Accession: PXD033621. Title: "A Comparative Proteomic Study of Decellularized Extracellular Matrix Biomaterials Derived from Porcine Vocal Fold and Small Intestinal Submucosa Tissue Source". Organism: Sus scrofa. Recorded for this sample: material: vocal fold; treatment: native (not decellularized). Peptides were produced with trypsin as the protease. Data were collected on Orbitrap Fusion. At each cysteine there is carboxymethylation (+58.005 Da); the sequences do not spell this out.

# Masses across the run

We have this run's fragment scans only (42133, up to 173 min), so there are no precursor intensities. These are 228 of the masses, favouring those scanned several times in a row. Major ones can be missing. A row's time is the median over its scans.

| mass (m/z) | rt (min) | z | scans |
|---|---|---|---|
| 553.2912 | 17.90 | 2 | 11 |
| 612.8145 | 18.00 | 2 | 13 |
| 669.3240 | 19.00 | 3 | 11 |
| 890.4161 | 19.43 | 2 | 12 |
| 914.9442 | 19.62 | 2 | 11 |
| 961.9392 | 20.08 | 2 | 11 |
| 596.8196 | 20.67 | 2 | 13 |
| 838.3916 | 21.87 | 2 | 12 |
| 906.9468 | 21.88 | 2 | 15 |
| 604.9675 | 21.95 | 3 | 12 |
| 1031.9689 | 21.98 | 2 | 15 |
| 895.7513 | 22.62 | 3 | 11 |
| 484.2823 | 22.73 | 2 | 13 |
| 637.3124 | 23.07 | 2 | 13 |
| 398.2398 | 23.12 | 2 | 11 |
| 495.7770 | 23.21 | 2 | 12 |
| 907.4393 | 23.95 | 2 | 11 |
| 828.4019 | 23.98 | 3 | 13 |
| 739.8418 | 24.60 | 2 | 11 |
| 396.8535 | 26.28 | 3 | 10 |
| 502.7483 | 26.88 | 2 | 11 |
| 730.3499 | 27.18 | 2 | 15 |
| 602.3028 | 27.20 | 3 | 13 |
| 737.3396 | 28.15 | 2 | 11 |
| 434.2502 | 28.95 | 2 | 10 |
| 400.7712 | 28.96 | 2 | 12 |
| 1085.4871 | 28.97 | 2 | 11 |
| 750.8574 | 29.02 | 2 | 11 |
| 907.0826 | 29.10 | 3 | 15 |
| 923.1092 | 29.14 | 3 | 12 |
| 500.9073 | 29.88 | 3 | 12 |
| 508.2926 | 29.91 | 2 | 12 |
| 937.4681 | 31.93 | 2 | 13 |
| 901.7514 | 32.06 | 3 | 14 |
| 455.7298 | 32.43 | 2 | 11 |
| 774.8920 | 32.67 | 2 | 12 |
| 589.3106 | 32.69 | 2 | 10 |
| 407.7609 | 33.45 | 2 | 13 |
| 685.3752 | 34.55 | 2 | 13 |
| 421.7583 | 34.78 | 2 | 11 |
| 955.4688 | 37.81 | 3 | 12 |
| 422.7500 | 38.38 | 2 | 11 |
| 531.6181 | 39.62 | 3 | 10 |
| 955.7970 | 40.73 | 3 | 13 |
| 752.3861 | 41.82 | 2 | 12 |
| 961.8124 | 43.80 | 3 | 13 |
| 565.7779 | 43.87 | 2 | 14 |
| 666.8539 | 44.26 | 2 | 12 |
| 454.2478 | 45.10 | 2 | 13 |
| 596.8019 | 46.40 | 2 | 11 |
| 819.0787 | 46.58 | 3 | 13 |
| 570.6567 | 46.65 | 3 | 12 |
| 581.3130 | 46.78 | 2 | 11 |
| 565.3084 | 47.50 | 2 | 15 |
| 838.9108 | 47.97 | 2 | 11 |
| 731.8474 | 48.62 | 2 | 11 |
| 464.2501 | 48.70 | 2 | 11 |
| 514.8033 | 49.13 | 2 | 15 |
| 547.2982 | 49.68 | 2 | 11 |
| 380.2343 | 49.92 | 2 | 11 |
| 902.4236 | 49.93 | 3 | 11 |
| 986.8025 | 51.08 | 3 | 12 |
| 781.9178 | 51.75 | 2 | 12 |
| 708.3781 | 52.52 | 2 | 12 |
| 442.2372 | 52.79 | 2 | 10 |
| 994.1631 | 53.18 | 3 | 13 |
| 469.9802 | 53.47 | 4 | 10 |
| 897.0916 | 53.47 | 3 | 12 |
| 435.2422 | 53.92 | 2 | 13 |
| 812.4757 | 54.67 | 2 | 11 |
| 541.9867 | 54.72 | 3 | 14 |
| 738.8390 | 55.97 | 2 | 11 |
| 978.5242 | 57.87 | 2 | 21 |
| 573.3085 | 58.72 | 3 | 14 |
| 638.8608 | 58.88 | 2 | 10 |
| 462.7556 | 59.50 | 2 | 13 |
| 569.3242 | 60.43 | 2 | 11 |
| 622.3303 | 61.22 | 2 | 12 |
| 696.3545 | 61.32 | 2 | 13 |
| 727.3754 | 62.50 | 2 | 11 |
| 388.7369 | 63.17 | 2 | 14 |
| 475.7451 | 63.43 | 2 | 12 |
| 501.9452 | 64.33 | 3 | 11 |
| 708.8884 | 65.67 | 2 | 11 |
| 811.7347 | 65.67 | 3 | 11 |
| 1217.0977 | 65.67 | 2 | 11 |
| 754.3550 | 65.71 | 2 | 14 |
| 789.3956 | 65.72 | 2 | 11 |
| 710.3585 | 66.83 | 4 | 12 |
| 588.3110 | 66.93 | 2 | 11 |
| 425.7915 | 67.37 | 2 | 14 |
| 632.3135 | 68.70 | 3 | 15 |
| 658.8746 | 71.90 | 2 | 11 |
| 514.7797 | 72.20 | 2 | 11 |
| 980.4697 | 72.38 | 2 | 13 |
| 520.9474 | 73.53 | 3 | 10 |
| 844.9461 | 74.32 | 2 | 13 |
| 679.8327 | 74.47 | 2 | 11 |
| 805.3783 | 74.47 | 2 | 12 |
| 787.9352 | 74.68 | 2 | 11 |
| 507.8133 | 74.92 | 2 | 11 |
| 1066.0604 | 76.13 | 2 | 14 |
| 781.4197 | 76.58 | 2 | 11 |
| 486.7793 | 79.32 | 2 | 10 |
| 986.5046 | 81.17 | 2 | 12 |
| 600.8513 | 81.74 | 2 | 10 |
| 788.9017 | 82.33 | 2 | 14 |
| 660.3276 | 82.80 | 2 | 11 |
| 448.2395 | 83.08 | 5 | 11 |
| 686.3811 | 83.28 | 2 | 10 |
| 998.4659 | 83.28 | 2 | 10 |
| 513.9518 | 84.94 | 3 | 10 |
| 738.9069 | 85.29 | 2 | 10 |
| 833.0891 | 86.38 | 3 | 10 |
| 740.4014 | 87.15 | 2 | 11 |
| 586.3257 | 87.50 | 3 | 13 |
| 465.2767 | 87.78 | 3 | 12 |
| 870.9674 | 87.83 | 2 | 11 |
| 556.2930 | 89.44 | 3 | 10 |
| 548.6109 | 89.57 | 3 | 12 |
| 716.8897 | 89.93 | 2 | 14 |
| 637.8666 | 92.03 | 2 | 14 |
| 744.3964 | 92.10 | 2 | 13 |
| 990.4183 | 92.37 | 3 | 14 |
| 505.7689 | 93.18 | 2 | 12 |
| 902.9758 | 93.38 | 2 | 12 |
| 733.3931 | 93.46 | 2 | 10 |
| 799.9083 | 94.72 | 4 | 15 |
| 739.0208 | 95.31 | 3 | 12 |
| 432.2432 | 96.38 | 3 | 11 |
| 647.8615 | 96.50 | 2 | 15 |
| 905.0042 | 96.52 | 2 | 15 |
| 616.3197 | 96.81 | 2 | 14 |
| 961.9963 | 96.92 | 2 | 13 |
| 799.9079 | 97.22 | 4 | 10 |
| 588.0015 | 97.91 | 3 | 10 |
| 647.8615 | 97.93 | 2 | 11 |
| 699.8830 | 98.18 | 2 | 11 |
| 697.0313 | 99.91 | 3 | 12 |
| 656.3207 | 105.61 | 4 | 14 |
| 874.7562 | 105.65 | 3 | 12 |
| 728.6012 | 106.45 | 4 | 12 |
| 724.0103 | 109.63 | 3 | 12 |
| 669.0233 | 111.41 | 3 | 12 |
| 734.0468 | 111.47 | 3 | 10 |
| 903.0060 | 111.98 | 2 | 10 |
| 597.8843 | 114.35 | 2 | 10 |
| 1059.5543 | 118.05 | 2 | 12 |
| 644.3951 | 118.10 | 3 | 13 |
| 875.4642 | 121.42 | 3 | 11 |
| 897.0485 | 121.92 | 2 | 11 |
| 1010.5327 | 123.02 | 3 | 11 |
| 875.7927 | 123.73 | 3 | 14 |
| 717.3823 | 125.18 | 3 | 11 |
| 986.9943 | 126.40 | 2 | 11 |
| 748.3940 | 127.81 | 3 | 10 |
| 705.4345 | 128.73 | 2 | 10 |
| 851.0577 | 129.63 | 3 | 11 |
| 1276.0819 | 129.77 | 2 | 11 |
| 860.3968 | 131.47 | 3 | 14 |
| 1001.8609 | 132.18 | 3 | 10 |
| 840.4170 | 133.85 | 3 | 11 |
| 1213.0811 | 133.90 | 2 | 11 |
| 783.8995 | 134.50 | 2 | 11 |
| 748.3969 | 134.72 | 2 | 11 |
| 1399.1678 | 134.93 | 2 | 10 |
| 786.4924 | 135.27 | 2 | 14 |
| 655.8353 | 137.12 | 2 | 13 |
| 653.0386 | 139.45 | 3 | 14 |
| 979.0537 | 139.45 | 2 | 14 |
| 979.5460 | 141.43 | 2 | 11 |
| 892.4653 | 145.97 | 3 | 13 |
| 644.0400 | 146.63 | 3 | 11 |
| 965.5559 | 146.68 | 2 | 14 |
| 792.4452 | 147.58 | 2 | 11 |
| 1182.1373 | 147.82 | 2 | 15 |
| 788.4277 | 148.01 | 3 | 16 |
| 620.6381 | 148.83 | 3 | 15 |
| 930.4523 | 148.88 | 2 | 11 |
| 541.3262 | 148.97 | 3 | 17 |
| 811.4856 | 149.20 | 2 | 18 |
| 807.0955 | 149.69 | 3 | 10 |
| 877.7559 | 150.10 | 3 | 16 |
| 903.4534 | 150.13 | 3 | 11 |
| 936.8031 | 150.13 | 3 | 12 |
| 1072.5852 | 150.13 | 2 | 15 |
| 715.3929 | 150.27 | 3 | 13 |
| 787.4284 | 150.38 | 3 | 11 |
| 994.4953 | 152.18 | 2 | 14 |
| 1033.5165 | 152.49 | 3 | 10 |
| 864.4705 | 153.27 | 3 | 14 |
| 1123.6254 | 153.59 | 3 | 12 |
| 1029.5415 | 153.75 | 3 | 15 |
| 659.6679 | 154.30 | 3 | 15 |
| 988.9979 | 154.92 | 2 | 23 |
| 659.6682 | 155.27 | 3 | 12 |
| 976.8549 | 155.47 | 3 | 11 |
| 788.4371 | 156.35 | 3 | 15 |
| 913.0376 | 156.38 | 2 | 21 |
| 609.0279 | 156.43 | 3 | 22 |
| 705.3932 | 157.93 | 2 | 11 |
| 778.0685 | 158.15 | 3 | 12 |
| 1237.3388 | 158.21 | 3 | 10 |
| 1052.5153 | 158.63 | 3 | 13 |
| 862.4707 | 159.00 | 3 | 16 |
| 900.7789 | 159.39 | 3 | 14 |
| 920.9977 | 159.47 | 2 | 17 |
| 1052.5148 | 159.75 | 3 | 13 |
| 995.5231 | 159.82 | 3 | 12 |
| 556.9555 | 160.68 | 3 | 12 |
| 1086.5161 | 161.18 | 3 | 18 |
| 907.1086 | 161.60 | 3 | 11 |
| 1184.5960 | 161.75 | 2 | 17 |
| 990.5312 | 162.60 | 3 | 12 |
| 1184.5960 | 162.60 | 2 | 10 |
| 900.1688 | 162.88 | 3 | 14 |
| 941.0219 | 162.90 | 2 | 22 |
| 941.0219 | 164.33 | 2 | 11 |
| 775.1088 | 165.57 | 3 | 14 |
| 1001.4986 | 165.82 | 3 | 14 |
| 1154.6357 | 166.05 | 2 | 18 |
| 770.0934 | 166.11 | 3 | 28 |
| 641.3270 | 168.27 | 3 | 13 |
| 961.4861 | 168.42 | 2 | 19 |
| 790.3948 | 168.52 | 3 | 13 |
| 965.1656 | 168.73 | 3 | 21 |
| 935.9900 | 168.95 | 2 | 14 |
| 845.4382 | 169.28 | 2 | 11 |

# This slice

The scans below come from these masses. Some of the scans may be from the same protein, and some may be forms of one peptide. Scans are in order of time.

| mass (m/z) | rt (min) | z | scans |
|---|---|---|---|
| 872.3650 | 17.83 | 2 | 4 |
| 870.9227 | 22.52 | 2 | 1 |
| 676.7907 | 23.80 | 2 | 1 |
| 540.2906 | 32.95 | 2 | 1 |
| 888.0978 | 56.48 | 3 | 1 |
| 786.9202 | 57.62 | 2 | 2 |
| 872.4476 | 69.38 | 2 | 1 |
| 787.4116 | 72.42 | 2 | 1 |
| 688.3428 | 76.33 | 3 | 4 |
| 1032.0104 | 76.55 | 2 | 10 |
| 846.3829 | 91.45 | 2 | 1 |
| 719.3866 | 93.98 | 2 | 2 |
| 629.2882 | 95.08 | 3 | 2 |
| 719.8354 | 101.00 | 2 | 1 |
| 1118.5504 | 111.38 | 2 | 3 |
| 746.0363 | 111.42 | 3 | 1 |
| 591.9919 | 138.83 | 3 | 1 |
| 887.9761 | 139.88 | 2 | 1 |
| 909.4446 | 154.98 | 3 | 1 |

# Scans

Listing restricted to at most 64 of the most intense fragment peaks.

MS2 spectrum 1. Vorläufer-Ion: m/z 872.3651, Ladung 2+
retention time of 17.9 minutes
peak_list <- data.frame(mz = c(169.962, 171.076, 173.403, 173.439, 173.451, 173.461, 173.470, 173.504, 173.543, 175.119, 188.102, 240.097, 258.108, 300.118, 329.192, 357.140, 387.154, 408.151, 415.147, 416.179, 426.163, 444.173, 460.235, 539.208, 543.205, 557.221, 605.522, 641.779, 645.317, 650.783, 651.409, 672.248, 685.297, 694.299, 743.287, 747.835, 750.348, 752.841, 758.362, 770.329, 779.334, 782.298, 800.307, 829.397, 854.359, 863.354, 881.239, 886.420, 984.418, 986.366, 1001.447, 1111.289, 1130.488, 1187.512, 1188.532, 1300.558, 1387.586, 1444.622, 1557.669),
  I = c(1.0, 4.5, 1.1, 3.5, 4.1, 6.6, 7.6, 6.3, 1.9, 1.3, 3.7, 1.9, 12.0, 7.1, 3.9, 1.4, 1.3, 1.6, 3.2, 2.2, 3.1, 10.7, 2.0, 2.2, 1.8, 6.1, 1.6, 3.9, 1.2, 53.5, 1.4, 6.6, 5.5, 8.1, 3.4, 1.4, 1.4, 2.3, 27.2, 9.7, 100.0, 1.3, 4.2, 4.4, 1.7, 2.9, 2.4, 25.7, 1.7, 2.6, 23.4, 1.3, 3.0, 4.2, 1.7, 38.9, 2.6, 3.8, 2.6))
Ranking: none found

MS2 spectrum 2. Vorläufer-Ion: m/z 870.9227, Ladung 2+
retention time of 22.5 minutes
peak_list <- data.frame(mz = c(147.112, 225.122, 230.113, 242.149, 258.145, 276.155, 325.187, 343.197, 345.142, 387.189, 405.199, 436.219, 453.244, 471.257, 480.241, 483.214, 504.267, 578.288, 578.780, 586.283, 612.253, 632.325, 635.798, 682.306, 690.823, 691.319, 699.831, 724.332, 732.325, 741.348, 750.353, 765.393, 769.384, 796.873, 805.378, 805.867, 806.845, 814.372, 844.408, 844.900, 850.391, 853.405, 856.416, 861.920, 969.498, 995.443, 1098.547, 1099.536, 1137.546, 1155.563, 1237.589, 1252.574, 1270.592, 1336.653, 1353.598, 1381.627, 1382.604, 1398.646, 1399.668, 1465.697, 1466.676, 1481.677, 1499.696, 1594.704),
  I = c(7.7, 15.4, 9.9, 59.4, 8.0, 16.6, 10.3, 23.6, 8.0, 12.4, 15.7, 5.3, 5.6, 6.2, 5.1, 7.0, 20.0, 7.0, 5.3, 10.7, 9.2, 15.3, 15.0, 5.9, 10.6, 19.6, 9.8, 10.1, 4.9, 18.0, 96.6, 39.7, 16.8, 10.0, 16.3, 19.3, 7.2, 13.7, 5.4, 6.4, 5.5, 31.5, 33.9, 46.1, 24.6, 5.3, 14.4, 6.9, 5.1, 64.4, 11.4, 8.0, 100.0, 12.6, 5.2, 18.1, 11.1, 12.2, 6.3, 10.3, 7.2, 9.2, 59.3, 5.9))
Ranking:
  QLTDCISEFLKEEK: weak, 60%
  LQTDCISEFLKEEK: very weak, 30%
The order of two neighbouring residues is in doubt.
Source protein: Ubiquitin carboxyl-terminal hydrolase 48 (USP48, A0A4X1W351), if the peptide is right
Annotation (first sequence): 147.112 = y1; 225.122 = b2-NH3; 242.149 = b2; 258.145 = y2-H2O; 276.155 = y2; 325.187 = b3-H2O; 343.197 = b3; 387.189 = y3-H2O; 405.199 = y3; 690.823 = y11-H2O²⁺; 691.319 = y11-NH3²⁺; 699.831 = y11²⁺; 724.332 = b12-H2O²⁺; 732.325 = b6; 741.348 = y12-H2O²⁺; 750.353 = y12²⁺; 861.920 = parent-H2O²⁺; 1336.653 = b11; 1381.627 = y11-NH3; 1398.646 = y11; 1465.697 = b12; 1481.677 = y12-H2O; 1499.696 = y12; 1594.704 = b13

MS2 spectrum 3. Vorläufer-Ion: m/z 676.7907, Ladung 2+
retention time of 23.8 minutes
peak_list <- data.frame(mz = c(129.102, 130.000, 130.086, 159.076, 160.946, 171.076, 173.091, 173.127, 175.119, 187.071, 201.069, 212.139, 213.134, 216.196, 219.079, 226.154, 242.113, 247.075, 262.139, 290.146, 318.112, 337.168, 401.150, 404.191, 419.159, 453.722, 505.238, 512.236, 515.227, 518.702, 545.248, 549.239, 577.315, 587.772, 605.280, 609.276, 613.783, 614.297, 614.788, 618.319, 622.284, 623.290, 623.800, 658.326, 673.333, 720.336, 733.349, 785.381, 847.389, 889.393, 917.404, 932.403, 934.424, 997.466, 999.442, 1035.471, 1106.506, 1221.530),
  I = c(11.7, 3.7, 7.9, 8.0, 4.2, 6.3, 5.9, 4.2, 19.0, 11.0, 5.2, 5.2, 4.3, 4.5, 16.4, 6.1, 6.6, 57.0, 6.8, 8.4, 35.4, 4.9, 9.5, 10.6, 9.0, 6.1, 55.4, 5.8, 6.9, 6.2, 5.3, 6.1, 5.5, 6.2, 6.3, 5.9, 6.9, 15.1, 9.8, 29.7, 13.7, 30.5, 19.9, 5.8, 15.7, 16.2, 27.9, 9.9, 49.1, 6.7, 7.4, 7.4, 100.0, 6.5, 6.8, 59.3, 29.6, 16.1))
Ranking:
  MDATSNDITNDR: very strong, 99%
Source protein: Protein disulfide-isomerase (A0A8D0U721)
Annotation: 159.076 = int. DA-CO; 173.091 = int. AT; 175.119 = y1; 187.071 = int. DA; 219.079 = a2; 247.075 = b2; 290.146 = y2; 318.112 = b3; 401.150 = b4-H2O; 404.191 = y3; 419.159 = b4; 505.238 = y4; 545.248 = y10-NH3²⁺; 618.319 = y5; 733.349 = y6; 847.389 = y7; 917.404 = y8-NH3; 934.424 = y8; 1035.471 = y9; 1106.506 = y10; 1221.530 = y11

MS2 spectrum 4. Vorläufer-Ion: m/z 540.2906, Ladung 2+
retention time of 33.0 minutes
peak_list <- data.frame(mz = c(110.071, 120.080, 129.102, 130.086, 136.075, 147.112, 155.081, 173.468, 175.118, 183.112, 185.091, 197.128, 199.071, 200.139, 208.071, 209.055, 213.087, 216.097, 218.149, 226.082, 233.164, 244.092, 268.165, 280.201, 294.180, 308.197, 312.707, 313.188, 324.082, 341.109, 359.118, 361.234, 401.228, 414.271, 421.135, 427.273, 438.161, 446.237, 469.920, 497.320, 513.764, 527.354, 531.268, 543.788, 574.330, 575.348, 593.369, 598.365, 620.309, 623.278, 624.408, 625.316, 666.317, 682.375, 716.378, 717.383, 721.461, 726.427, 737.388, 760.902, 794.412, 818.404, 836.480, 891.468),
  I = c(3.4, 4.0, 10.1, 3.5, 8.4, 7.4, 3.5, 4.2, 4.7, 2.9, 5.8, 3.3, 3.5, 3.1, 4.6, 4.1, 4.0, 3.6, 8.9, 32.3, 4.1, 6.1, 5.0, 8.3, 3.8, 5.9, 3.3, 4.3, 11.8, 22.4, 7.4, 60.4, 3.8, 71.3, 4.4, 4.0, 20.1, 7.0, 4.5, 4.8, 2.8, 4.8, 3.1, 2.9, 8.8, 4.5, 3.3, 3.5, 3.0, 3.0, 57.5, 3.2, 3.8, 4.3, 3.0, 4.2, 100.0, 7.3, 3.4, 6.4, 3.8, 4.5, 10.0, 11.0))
Ranking:
  ENDPPIPVAK: very strong, 99%
Source protein: Protein disulfide-isomerase (A0A8D0U721)
Annotation: 129.102 = y1-H2O; 130.086 = y1-NH3; 147.112 = y1; 185.091 = int. DP-CO; 197.128 = int. PV; 200.139 = y2-H2O; 213.087 = int. DP; 216.097 = a2; 218.149 = y2; 226.082 = b2-H2O; 244.092 = b2; 268.165 = int. PVA; 308.197 = int. PPI; 312.707 = y6²⁺; 341.109 = b3-H2O; 359.118 = b3; 361.234 = y7²⁺; 414.271 = y4; 438.161 = b4-H2O; 527.354 = y5; 624.408 = y6; 721.461 = y7; 836.480 = y8

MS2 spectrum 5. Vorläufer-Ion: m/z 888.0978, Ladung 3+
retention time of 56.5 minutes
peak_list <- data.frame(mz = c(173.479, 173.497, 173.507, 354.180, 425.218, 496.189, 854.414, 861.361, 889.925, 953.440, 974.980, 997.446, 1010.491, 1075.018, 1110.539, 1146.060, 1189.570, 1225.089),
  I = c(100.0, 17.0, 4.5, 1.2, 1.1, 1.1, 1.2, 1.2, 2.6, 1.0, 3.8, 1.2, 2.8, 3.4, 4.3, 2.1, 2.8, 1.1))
Ranking:
  AAAASAAEAGIATTGTEGERDSDDALLK: strong, 90%
Source protein: 26S proteasome non-ATPase regulatory subunit 4 (PSMD4, A0A4X1VVS9)
Annotation: 354.180 = b5-H2O; 425.218 = b6-H2O; 854.414 = y16²⁺; 889.925 = y17²⁺; 974.980 = y19²⁺; 1010.491 = y20²⁺; 1075.018 = y21²⁺; 1110.539 = y22²⁺; 1146.060 = y23²⁺; 1189.570 = y24²⁺; 1225.089 = y25²⁺

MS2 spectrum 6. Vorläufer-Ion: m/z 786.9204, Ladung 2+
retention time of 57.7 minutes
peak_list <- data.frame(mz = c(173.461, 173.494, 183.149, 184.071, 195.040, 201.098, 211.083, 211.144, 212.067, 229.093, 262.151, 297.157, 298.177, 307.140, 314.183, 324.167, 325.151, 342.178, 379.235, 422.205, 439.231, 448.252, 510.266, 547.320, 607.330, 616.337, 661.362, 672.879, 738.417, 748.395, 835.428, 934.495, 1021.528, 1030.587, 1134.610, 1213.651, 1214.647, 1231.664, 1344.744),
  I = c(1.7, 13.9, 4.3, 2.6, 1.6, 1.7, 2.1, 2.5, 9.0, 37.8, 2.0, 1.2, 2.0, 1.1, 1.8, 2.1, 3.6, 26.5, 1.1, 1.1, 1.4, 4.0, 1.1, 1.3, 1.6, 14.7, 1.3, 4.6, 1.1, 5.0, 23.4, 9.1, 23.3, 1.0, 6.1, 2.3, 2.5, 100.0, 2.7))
Ranking:
  NNLPISVSSNVSVSR: very strong, 99%
Source protein: Titin (A0A480SN35)
Annotation: 183.149 = int. LP-CO; 201.098 = a2; 211.083 = b2-H2O; 211.144 = int. LP; 212.067 = b2-NH3; 229.093 = b2; 262.151 = y2; 298.177 = int. PIS; 314.183 = a3; 324.167 = b3-H2O; 325.151 = b3-NH3; 342.178 = b3; 422.205 = b4-NH3; 439.231 = b4; 448.252 = y4; 547.320 = y5; 607.330 = y12-H2O²⁺; 616.337 = y12²⁺; 661.362 = y6; 672.879 = y13²⁺; 738.417 = b7; 748.395 = y7; 835.428 = y8; 934.495 = y9; 1021.528 = y10; 1134.610 = y11; 1213.651 = y12-H2O; 1214.647 = y12-NH3; 1231.664 = y12; 1344.744 = y13

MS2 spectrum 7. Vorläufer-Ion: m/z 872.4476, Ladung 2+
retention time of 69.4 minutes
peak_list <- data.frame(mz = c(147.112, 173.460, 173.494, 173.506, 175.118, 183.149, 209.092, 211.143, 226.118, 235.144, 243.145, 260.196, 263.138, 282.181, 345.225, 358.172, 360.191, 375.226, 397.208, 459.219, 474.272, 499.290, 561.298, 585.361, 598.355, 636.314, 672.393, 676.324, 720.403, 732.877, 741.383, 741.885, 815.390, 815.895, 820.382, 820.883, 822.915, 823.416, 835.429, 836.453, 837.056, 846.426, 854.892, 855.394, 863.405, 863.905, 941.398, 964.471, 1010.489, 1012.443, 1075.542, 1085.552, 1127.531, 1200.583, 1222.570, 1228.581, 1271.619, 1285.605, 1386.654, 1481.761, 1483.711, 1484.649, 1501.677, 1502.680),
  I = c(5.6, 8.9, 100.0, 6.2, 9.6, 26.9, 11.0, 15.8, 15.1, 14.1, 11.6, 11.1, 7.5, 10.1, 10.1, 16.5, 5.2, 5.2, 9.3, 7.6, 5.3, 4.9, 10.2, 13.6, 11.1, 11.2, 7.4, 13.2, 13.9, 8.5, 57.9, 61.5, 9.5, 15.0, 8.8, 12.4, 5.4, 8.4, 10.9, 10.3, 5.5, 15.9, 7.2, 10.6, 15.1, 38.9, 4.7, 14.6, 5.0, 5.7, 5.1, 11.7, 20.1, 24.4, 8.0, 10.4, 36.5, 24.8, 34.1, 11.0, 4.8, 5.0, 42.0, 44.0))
Ranking:
  VYPIAN(+0.98)GNNQSPIDIK: very strong, 98%
Source protein: Carbonic anhydrase (CA1, A0A8D0JYP3)
Annotation: 147.112 = y1; 235.144 = a2; 260.196 = y2; 263.138 = b2; 282.181 = int. PIA; 360.191 = b3; 375.226 = y3; 397.208 = int. PIAN(+0.98); 585.361 = y5; 636.314 = y12²⁺; 672.393 = y6; 732.877 = y14-NH3²⁺; 741.383 = y14²⁺; 741.885 = y14²⁺ iso1; 822.915 = y15²⁺; 823.416 = y15²⁺ iso1; 1085.552 = y10; 1200.583 = y11; 1271.619 = y12; 1481.761 = y14

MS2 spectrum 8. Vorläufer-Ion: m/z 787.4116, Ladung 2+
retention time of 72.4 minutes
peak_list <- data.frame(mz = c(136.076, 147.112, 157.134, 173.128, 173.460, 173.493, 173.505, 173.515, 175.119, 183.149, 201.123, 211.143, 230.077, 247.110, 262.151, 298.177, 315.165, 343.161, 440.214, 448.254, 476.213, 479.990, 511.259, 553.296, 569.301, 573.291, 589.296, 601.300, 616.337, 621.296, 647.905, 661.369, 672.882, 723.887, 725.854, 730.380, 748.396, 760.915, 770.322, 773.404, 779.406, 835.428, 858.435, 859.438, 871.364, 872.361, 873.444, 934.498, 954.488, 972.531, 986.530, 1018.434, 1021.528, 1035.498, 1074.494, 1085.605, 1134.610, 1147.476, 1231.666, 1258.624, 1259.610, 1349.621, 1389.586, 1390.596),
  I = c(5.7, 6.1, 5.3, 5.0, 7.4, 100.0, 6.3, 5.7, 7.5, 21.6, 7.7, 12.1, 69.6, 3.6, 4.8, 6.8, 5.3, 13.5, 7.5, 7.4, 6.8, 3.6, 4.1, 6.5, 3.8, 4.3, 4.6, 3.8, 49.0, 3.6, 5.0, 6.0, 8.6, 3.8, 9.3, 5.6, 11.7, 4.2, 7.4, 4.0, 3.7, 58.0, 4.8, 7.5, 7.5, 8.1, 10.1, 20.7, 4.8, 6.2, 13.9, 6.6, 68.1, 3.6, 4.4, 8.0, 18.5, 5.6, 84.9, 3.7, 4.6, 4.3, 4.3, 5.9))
Ranking:
  N(+0.98)NLPISVSSNVSVSR: weak, 50%
  NN(+0.98)LPISVSSNVSVSR: weak, 50%
The site of the modification is ambiguous.
Source protein: Titin (A0A480SN35)
Annotation (first sequence): 173.128 = int. IS-CO; 175.119 = y1; 183.149 = int. LP-CO; 201.123 = int. IS; 211.143 = int. LP; 230.077 = b2; 262.151 = y2; 298.177 = int. PIS; 315.165 = a3; 343.161 = b3; 440.214 = b4; 448.254 = y4; 553.296 = b5; 616.337 = y12²⁺; 661.369 = y6; 672.882 = y13²⁺; 730.380 = y7-H2O; 748.396 = y7; 835.428 = y8; 934.498 = y9; 1021.528 = y10; 1134.610 = y11; 1231.666 = y12

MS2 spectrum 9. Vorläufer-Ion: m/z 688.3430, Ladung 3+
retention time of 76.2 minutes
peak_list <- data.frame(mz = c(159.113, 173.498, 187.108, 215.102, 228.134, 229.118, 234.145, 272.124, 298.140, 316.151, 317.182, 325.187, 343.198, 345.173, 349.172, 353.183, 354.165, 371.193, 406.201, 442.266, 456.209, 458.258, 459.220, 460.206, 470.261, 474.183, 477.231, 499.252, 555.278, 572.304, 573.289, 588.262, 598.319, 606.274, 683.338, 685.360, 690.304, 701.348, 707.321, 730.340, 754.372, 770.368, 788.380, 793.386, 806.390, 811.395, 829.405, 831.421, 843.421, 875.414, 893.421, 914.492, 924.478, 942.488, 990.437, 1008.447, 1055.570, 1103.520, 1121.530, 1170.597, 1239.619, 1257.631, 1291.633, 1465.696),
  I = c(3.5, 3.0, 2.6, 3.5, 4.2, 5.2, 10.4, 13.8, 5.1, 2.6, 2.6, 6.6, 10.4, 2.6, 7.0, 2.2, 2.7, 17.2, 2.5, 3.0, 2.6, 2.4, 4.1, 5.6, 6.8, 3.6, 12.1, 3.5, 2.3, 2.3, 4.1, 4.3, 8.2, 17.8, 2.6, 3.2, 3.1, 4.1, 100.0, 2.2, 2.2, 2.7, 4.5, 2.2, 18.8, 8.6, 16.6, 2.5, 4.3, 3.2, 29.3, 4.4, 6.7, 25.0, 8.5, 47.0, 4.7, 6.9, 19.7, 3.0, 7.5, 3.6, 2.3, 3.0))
Ranking:
  VDGVVQSSGILDSVTEQDSK: very strong, 99%
Source protein: Ig-like domain-containing protein (A0A4X1W4H6)
Annotation: 187.108 = a2; 215.102 = b2; 228.134 = int. VQ; 229.118 = int. LD; 234.145 = y2; 272.124 = b3; 298.140 = int. LDS-H2O; 316.151 = int. LDS; 343.198 = a4; 349.172 = y3; 353.183 = b4-H2O; 354.165 = y6²⁺; 371.193 = b4; 442.266 = a5; 459.220 = y4-H2O; 460.206 = y4-NH3; 470.261 = b5; 474.183 = int. TEQD; 477.231 = y4; 588.262 = y5-H2O; 598.319 = b6; 606.274 = y5; 707.321 = y6; 754.372 = b8-H2O; 788.380 = y7-H2O; 806.390 = y7; 811.395 = b9-H2O; 829.405 = b9; 875.414 = y8-H2O; 893.421 = y8; 914.492 = a10; 924.478 = b10-H2O; 942.488 = b10; 990.437 = y9-H2O; 1008.447 = y9; 1055.570 = b11; 1103.520 = y10-H2O; 1121.530 = y10; 1170.597 = b12; 1239.619 = b13-H2O; 1257.631 = b13; 1291.633 = y12; 1465.696 = y14

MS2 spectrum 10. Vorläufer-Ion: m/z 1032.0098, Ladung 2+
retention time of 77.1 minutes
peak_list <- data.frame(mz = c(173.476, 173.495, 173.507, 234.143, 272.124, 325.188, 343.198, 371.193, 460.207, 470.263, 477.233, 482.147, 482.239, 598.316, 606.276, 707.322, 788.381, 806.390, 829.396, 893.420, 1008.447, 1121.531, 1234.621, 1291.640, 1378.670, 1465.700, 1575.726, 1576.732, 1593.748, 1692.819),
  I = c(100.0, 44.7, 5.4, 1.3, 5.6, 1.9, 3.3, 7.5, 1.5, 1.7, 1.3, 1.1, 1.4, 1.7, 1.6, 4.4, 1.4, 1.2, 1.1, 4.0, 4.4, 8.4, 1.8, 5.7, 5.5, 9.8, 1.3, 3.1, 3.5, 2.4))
The same neutral mass as scan 9, in a different charge state. The peaks in common include that scan's y5, y6, y7, y8, y9, y10, y12 and y14.
Ranking:
  VDGVVQSSGILDSVTEQDSK: very strong, 99%
Source protein: Ig-like domain-containing protein (A0A4X1W4H6)
Annotation: 234.143 = y2; 272.124 = b3; 343.198 = a4; 371.193 = b4; 460.207 = y4-NH3; 470.263 = b5; 477.233 = y4; 598.316 = b6; 606.276 = y5; 707.322 = y6; 788.381 = y7-H2O; 806.390 = y7; 829.396 = b9; 893.420 = y8; 1008.447 = y9; 1121.531 = y10; 1234.621 = y11; 1291.640 = y12; 1378.670 = y13; 1465.700 = y14; 1575.726 = y15-H2O; 1576.732 = y15-NH3; 1593.748 = y15; 1692.819 = y16

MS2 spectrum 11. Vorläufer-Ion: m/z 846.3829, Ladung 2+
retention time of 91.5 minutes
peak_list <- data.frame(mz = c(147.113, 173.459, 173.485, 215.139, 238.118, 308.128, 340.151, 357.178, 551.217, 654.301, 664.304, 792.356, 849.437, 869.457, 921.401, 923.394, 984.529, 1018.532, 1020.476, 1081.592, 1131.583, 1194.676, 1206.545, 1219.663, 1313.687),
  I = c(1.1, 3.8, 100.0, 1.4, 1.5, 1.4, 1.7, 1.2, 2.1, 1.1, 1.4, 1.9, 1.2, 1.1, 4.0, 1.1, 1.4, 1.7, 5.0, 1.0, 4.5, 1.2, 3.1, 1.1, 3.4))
Ranking:
  ELDQWVEQLNECK: very strong, 99%
Source protein: Serine/threonine-protein phosphatase (A0A8D1JFD8)
Annotation: 147.113 = y1; 215.139 = a2; 308.128 = y2; 340.151 = b3-H2O; 551.217 = y4; 664.304 = y5; 792.356 = y6; 921.401 = y7; 1020.476 = y8; 1206.545 = y9

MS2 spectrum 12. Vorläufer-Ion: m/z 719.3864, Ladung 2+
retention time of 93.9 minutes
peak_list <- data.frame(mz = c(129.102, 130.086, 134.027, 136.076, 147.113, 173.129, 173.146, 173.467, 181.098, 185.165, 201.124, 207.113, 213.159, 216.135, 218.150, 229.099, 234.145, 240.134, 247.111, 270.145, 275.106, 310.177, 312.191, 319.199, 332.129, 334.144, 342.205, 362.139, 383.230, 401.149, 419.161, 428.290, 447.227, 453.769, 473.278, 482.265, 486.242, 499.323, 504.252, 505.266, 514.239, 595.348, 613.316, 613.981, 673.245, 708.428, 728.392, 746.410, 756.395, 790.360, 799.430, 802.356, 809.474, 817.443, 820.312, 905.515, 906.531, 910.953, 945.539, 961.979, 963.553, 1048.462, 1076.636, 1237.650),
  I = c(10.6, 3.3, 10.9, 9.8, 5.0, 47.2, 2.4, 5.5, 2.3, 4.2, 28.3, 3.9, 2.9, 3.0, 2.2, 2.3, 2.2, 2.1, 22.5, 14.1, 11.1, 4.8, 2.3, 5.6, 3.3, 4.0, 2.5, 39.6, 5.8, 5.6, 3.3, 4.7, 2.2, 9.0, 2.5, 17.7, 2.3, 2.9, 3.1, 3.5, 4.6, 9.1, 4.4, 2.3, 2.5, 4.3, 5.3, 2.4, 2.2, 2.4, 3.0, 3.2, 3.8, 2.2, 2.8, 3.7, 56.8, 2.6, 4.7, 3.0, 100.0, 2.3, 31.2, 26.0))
Ranking:
  SLCLGPTLIYTAK: very strong, 99%
Source protein: Succinate dehydrogenase cytochrome b560 subunit, mitochondrial (SDHC, D0VWV4)
Annotation: 129.102 = y1-H2O; 130.086 = y1-NH3; 136.076 = imm(Y); 147.113 = y1; 173.129 = a2; 201.124 = b2; 218.150 = y2; 247.111 = int. LC-CO; 275.106 = int. LC; 312.191 = int. PTL; 319.199 = y3; 332.129 = int. CLG; 334.144 = a3; 362.139 = b3; 453.769 = y8²⁺; 473.278 = y9-H2O²⁺; 482.265 = y4; 595.348 = y5; 708.428 = y6; 809.474 = y7; 906.531 = y8; 945.539 = y9-H2O; 963.553 = y9; 1076.636 = y10; 1237.650 = y11

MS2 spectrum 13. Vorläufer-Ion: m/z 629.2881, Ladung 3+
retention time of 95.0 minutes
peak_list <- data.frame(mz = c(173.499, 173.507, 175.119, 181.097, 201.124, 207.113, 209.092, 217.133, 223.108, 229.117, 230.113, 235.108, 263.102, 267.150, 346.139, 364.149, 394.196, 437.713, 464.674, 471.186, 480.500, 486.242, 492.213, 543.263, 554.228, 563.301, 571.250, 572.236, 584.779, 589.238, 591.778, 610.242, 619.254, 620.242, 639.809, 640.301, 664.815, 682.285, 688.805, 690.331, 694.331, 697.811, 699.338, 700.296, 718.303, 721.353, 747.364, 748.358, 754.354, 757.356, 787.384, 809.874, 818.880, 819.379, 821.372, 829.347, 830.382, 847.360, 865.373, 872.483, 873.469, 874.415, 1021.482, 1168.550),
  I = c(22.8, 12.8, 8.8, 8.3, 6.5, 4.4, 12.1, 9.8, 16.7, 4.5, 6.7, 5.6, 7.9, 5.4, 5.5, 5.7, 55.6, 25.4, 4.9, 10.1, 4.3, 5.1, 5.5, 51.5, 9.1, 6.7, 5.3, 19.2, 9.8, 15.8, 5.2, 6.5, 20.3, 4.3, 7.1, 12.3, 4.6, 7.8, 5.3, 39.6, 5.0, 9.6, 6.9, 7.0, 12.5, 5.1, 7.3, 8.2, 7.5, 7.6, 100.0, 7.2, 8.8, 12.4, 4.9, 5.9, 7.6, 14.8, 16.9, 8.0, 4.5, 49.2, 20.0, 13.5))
Ranking:
  EPFDTQFFSPFGSSHR: very strong, 99%
Source protein: Clusterin (CLU, Q29549)
Annotation: 175.119 = y1; 207.113 = int. FS-CO; 209.092 = b2-H2O; 230.113 = int. TQ; 235.108 = int. FS; 263.102 = int. FD; 346.139 = int. FDT-H2O; 364.149 = int. FDT; 394.196 = y7²⁺; 437.713 = y8²⁺; 471.186 = b4-H2O; 486.242 = y4; 543.263 = y5; 572.236 = b5-H2O; 584.779 = y10²⁺; 639.809 = y11-H2O²⁺; 640.301 = y11-NH3²⁺; 690.331 = y6; 699.338 = y12²⁺; 700.296 = b6-H2O; 718.303 = b6; 787.384 = y7; 821.372 = y14-H2O²⁺; 830.382 = y14²⁺; 847.360 = b7-H2O; 865.373 = b7; 874.415 = y8; 1021.482 = y9; 1168.550 = y10

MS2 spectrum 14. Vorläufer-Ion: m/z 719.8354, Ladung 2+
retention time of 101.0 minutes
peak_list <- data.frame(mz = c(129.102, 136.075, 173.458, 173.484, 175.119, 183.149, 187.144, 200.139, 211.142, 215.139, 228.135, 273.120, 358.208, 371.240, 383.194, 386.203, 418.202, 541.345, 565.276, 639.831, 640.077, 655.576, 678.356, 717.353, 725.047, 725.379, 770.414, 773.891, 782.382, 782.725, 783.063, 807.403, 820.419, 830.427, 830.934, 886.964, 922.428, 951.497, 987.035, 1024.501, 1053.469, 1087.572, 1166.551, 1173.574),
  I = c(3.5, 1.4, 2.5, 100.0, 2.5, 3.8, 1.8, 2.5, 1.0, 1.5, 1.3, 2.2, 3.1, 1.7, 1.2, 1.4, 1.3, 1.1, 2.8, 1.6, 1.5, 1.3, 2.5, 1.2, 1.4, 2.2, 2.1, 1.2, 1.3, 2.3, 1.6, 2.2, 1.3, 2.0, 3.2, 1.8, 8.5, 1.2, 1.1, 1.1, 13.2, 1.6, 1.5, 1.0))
Ranking:
  ASNIMDELFQDR: very strong, 99%
Source protein: Clusterin (CLU, Q29549)
Annotation: 175.119 = y1; 273.120 = b3; 358.208 = a4; 386.203 = b4; 418.202 = y3; 565.276 = y4; 678.356 = y5; 807.403 = y6; 922.428 = y7; 1053.469 = y8; 1166.551 = y9

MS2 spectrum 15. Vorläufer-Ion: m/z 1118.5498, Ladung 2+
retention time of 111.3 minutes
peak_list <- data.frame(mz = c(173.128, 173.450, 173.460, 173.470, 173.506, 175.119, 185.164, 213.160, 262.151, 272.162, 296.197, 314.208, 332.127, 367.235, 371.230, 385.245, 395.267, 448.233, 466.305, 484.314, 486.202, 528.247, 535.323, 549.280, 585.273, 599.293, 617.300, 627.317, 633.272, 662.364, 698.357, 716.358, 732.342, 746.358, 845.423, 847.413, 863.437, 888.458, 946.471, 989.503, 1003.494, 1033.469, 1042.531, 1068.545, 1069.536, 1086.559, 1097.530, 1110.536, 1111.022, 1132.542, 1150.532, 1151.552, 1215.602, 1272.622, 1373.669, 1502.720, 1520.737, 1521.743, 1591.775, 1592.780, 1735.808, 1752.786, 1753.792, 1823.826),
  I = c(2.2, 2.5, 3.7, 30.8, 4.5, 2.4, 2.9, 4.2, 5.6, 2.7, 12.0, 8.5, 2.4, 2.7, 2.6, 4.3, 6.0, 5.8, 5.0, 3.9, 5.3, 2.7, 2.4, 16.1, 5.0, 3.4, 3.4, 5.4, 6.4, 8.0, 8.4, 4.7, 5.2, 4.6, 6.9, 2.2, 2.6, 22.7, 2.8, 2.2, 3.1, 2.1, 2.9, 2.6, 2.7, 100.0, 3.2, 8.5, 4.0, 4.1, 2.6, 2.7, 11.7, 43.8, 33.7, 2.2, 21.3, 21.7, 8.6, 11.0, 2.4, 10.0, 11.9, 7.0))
Ranking:
  VLTVACAFTGEPTPEITWSR: very strong, 99%
Source protein: Titin (A0A480SN35)
Annotation: 175.119 = y1; 185.164 = a2; 213.160 = b2; 262.151 = y2; 272.162 = int. TVA; 296.197 = b3-H2O; 314.208 = b3; 332.127 = int. VAC; 385.245 = int. LTVA; 395.267 = b4-H2O; 448.233 = y3; 466.305 = b5-H2O; 484.314 = b5; 549.280 = y4; 599.293 = y10-H2O²⁺; 627.317 = b6-H2O; 662.364 = y5; 698.357 = b7-H2O; 716.358 = b7; 845.423 = b8-H2O; 863.437 = b8; 888.458 = y7; 946.471 = b9-H2O; 989.503 = y8; 1003.494 = b10-H2O; 1068.545 = y9-H2O; 1069.536 = y9-NH3; 1086.559 = y9; 1132.542 = b11-H2O; 1215.602 = y10; 1272.622 = y11; 1373.669 = y12; 1502.720 = y13-H2O; 1520.737 = y13; 1521.743 = y13 iso1; 1591.775 = y14; 1592.780 = y14 iso1; 1752.786 = y15; 1753.792 = y15 iso1; 1823.826 = y16

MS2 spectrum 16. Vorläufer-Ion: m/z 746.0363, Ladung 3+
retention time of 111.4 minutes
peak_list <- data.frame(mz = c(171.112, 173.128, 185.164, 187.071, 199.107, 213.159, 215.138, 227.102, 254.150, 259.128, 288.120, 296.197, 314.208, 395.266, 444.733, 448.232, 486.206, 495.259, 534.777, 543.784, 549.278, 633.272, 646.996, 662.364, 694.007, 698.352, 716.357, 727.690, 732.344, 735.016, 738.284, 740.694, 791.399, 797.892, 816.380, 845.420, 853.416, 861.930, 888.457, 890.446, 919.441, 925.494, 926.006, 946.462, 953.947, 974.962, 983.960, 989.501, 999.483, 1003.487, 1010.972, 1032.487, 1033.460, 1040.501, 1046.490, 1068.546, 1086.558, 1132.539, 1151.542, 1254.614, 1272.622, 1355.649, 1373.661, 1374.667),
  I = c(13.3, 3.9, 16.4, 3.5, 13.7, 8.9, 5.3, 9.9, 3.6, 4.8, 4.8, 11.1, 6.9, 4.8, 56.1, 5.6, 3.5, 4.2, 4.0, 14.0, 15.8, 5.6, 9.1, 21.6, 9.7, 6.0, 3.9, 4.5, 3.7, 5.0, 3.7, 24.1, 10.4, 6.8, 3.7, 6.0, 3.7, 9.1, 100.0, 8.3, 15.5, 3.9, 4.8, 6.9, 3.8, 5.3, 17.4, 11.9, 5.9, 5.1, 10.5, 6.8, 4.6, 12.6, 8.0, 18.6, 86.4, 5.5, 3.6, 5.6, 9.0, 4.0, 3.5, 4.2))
Same neutral mass as scan 15, at another charge and at about the same time. Recurring here: that scan's y3, y4, y5, y7, y8, y9, y11 and y12.
Ranking:
  VLTVACAFTGEPTPEITWSR: very strong, 99%
Source protein: Titin (A0A480SN35)
Annotation: 171.112 = int. VA; 185.164 = a2; 187.071 = int. GE; 199.107 = int. PT; 213.159 = b2; 215.138 = int. LT; 227.102 = int. EP; 288.120 = int. TGE; 296.197 = b3-H2O; 314.208 = b3; 395.266 = b4-H2O; 444.733 = y7²⁺; 448.232 = y3; 495.259 = y8²⁺; 534.777 = y9-H2O²⁺; 543.784 = y9²⁺; 549.278 = y4; 662.364 = y5; 698.352 = b7-H2O; 716.357 = b7; 791.399 = y6; 845.420 = b8-H2O; 888.457 = y7; 946.462 = b9-H2O; 989.501 = y8; 1003.487 = b10-H2O; 1068.546 = y9-H2O; 1086.558 = y9; 1132.539 = b11-H2O; 1254.614 = y11-H2O; 1272.622 = y11; 1355.649 = y12-H2O; 1373.661 = y12; 1374.667 = y12 iso1

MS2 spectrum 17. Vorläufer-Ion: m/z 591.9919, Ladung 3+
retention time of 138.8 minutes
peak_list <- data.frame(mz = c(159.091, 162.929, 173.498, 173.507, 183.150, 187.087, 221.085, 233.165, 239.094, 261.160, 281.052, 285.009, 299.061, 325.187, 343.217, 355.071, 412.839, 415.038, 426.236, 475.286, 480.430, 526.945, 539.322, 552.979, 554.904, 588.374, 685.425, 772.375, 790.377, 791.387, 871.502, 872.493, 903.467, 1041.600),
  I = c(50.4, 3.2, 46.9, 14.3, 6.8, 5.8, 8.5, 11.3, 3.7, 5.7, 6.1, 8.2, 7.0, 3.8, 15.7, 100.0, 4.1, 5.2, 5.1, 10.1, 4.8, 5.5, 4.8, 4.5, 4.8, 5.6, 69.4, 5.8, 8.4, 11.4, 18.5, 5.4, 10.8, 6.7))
Ranking:
  FICPLTGLWPINTLK: very strong, 99%
Source protein: Beta-2-glycoprotein 1 (APOH, A0A8D1VIU0)
Annotation: 159.091 = imm(W); 233.165 = a2; 261.160 = b2; 325.187 = int. PIN; 343.217 = y6²⁺; 426.236 = int. PINT; 475.286 = y4; 539.322 = int. PINTL; 588.374 = y5; 685.425 = y6; 772.375 = b7-H2O; 790.377 = b7; 871.502 = y7; 903.467 = b8; 1041.600 = y9

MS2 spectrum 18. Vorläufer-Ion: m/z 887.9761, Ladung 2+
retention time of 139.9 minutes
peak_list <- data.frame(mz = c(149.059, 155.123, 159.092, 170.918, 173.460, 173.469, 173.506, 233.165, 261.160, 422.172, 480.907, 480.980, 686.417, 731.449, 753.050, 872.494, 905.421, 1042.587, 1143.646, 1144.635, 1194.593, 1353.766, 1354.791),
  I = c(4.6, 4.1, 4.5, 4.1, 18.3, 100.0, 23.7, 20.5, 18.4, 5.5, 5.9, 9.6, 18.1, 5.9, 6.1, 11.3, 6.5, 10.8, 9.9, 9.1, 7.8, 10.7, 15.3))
Against scan 17, the neutral mass is about 0.98 Da heavier. The peaks in common include scan 17's b2. Moved by the same mass: scan 17's y6 to 686.417, y7 to 872.494, y9 to 1042.587.
Ranking:
  FICPLTGLWPIN(+0.98)TLK: moderate, 80%
Source protein: Beta-2-glycoprotein 1 (APOH, A0A8D1VIU0), if the peptide is right
Annotation: 159.092 = imm(W); 233.165 = a2; 261.160 = b2; 422.172 = b3; 686.417 = y6; 872.494 = y7; 1042.587 = y9; 1143.646 = y10; 1353.766 = y12

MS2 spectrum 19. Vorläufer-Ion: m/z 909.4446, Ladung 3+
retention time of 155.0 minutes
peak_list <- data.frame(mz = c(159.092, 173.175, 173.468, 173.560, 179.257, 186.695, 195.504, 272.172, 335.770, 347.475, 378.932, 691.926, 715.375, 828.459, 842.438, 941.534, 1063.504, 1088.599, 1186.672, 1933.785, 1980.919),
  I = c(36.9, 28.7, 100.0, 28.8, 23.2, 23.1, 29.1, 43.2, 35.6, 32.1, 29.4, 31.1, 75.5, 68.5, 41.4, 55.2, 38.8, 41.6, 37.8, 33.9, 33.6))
Ranking:
  GVDCPYLATYVDWPFLLESQVPR: weak, 60%
Source protein: a variant or close relative of Amine oxidase (A0A480TF39), if the peptide is right
Annotation: 159.092 = imm(W); 272.172 = y2; 715.375 = y6; 828.459 = y7

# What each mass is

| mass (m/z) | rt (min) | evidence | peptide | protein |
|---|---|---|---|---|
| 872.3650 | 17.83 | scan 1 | no label | - |
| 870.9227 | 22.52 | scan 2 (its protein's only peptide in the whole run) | QLTDCISEFLKEEK (uncertain) | USP48, if the peptide is right (rests on one peptide) |
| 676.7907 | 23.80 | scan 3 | MDATSNDITNDR | Protein disulfide-isomerase (A0A8D0U721) |
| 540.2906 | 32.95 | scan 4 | ENDPPIPVAK | Protein disulfide-isomerase (A0A8D0U721) |
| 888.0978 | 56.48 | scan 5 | AAAASAAEAGIATTGTEGERDSDDALLK | PSMD4 |
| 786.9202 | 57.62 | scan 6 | NNLPISVSSNVSVSR | Titin (A0A480SN35) |
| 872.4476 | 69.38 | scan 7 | VYPIAN(+0.98)GNNQSPIDIK | CA1 |
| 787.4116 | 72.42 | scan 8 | N(+0.98)NLPISVSSNVSVSR (site uncertain) | Titin (A0A480SN35) |
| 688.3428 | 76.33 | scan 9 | VDGVVQSSGILDSVTEQDSK | Ig-like domain-containing protein (A0A4X1W4H6) |
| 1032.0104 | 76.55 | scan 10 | VDGVVQSSGILDSVTEQDSK | Ig-like domain-containing protein (A0A4X1W4H6) |
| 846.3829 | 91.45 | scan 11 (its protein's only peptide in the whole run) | ELDQWVEQLNECK | Serine/threonine-protein phosphatase (A0A8D1JFD8) (rests on one peptide) |
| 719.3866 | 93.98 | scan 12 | SLCLGPTLIYTAK | SDHC |
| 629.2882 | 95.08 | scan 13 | EPFDTQFFSPFGSSHR | CLU |
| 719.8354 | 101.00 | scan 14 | ASNIMDELFQDR | CLU |
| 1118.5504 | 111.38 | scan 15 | VLTVACAFTGEPTPEITWSR | Titin (A0A480SN35) |
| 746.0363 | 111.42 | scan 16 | VLTVACAFTGEPTPEITWSR | Titin (A0A480SN35) |
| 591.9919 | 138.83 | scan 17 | FICPLTGLWPINTLK | APOH |
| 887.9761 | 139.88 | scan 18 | FICPLTGLWPIN(+0.98)TLK (uncertain) | APOH, if the peptide is right |
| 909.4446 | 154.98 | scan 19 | GVDCPYLATYVDWPFLLESQVPR (uncertain) | a variant or close relative of Amine oxidase (A0A480TF39), if the peptide is right |

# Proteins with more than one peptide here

- Scans 3 and 4: 2 peptides of Protein disulfide-isomerase (A0A8D0U721). These scans cover residues 156-165 and 629-640 of its 691 residues.
- Scans 6, 8, 15 and 16: 2 peptides of Titin (A0A480SN35). These scans cover residues 27960-27974 and 28034-28053 of its 28113 residues.
- Scans 13 and 14: 2 peptides of Clusterin (CLU, Q29549). These scans cover residues 183-194 and 199-214 of its 446 residues.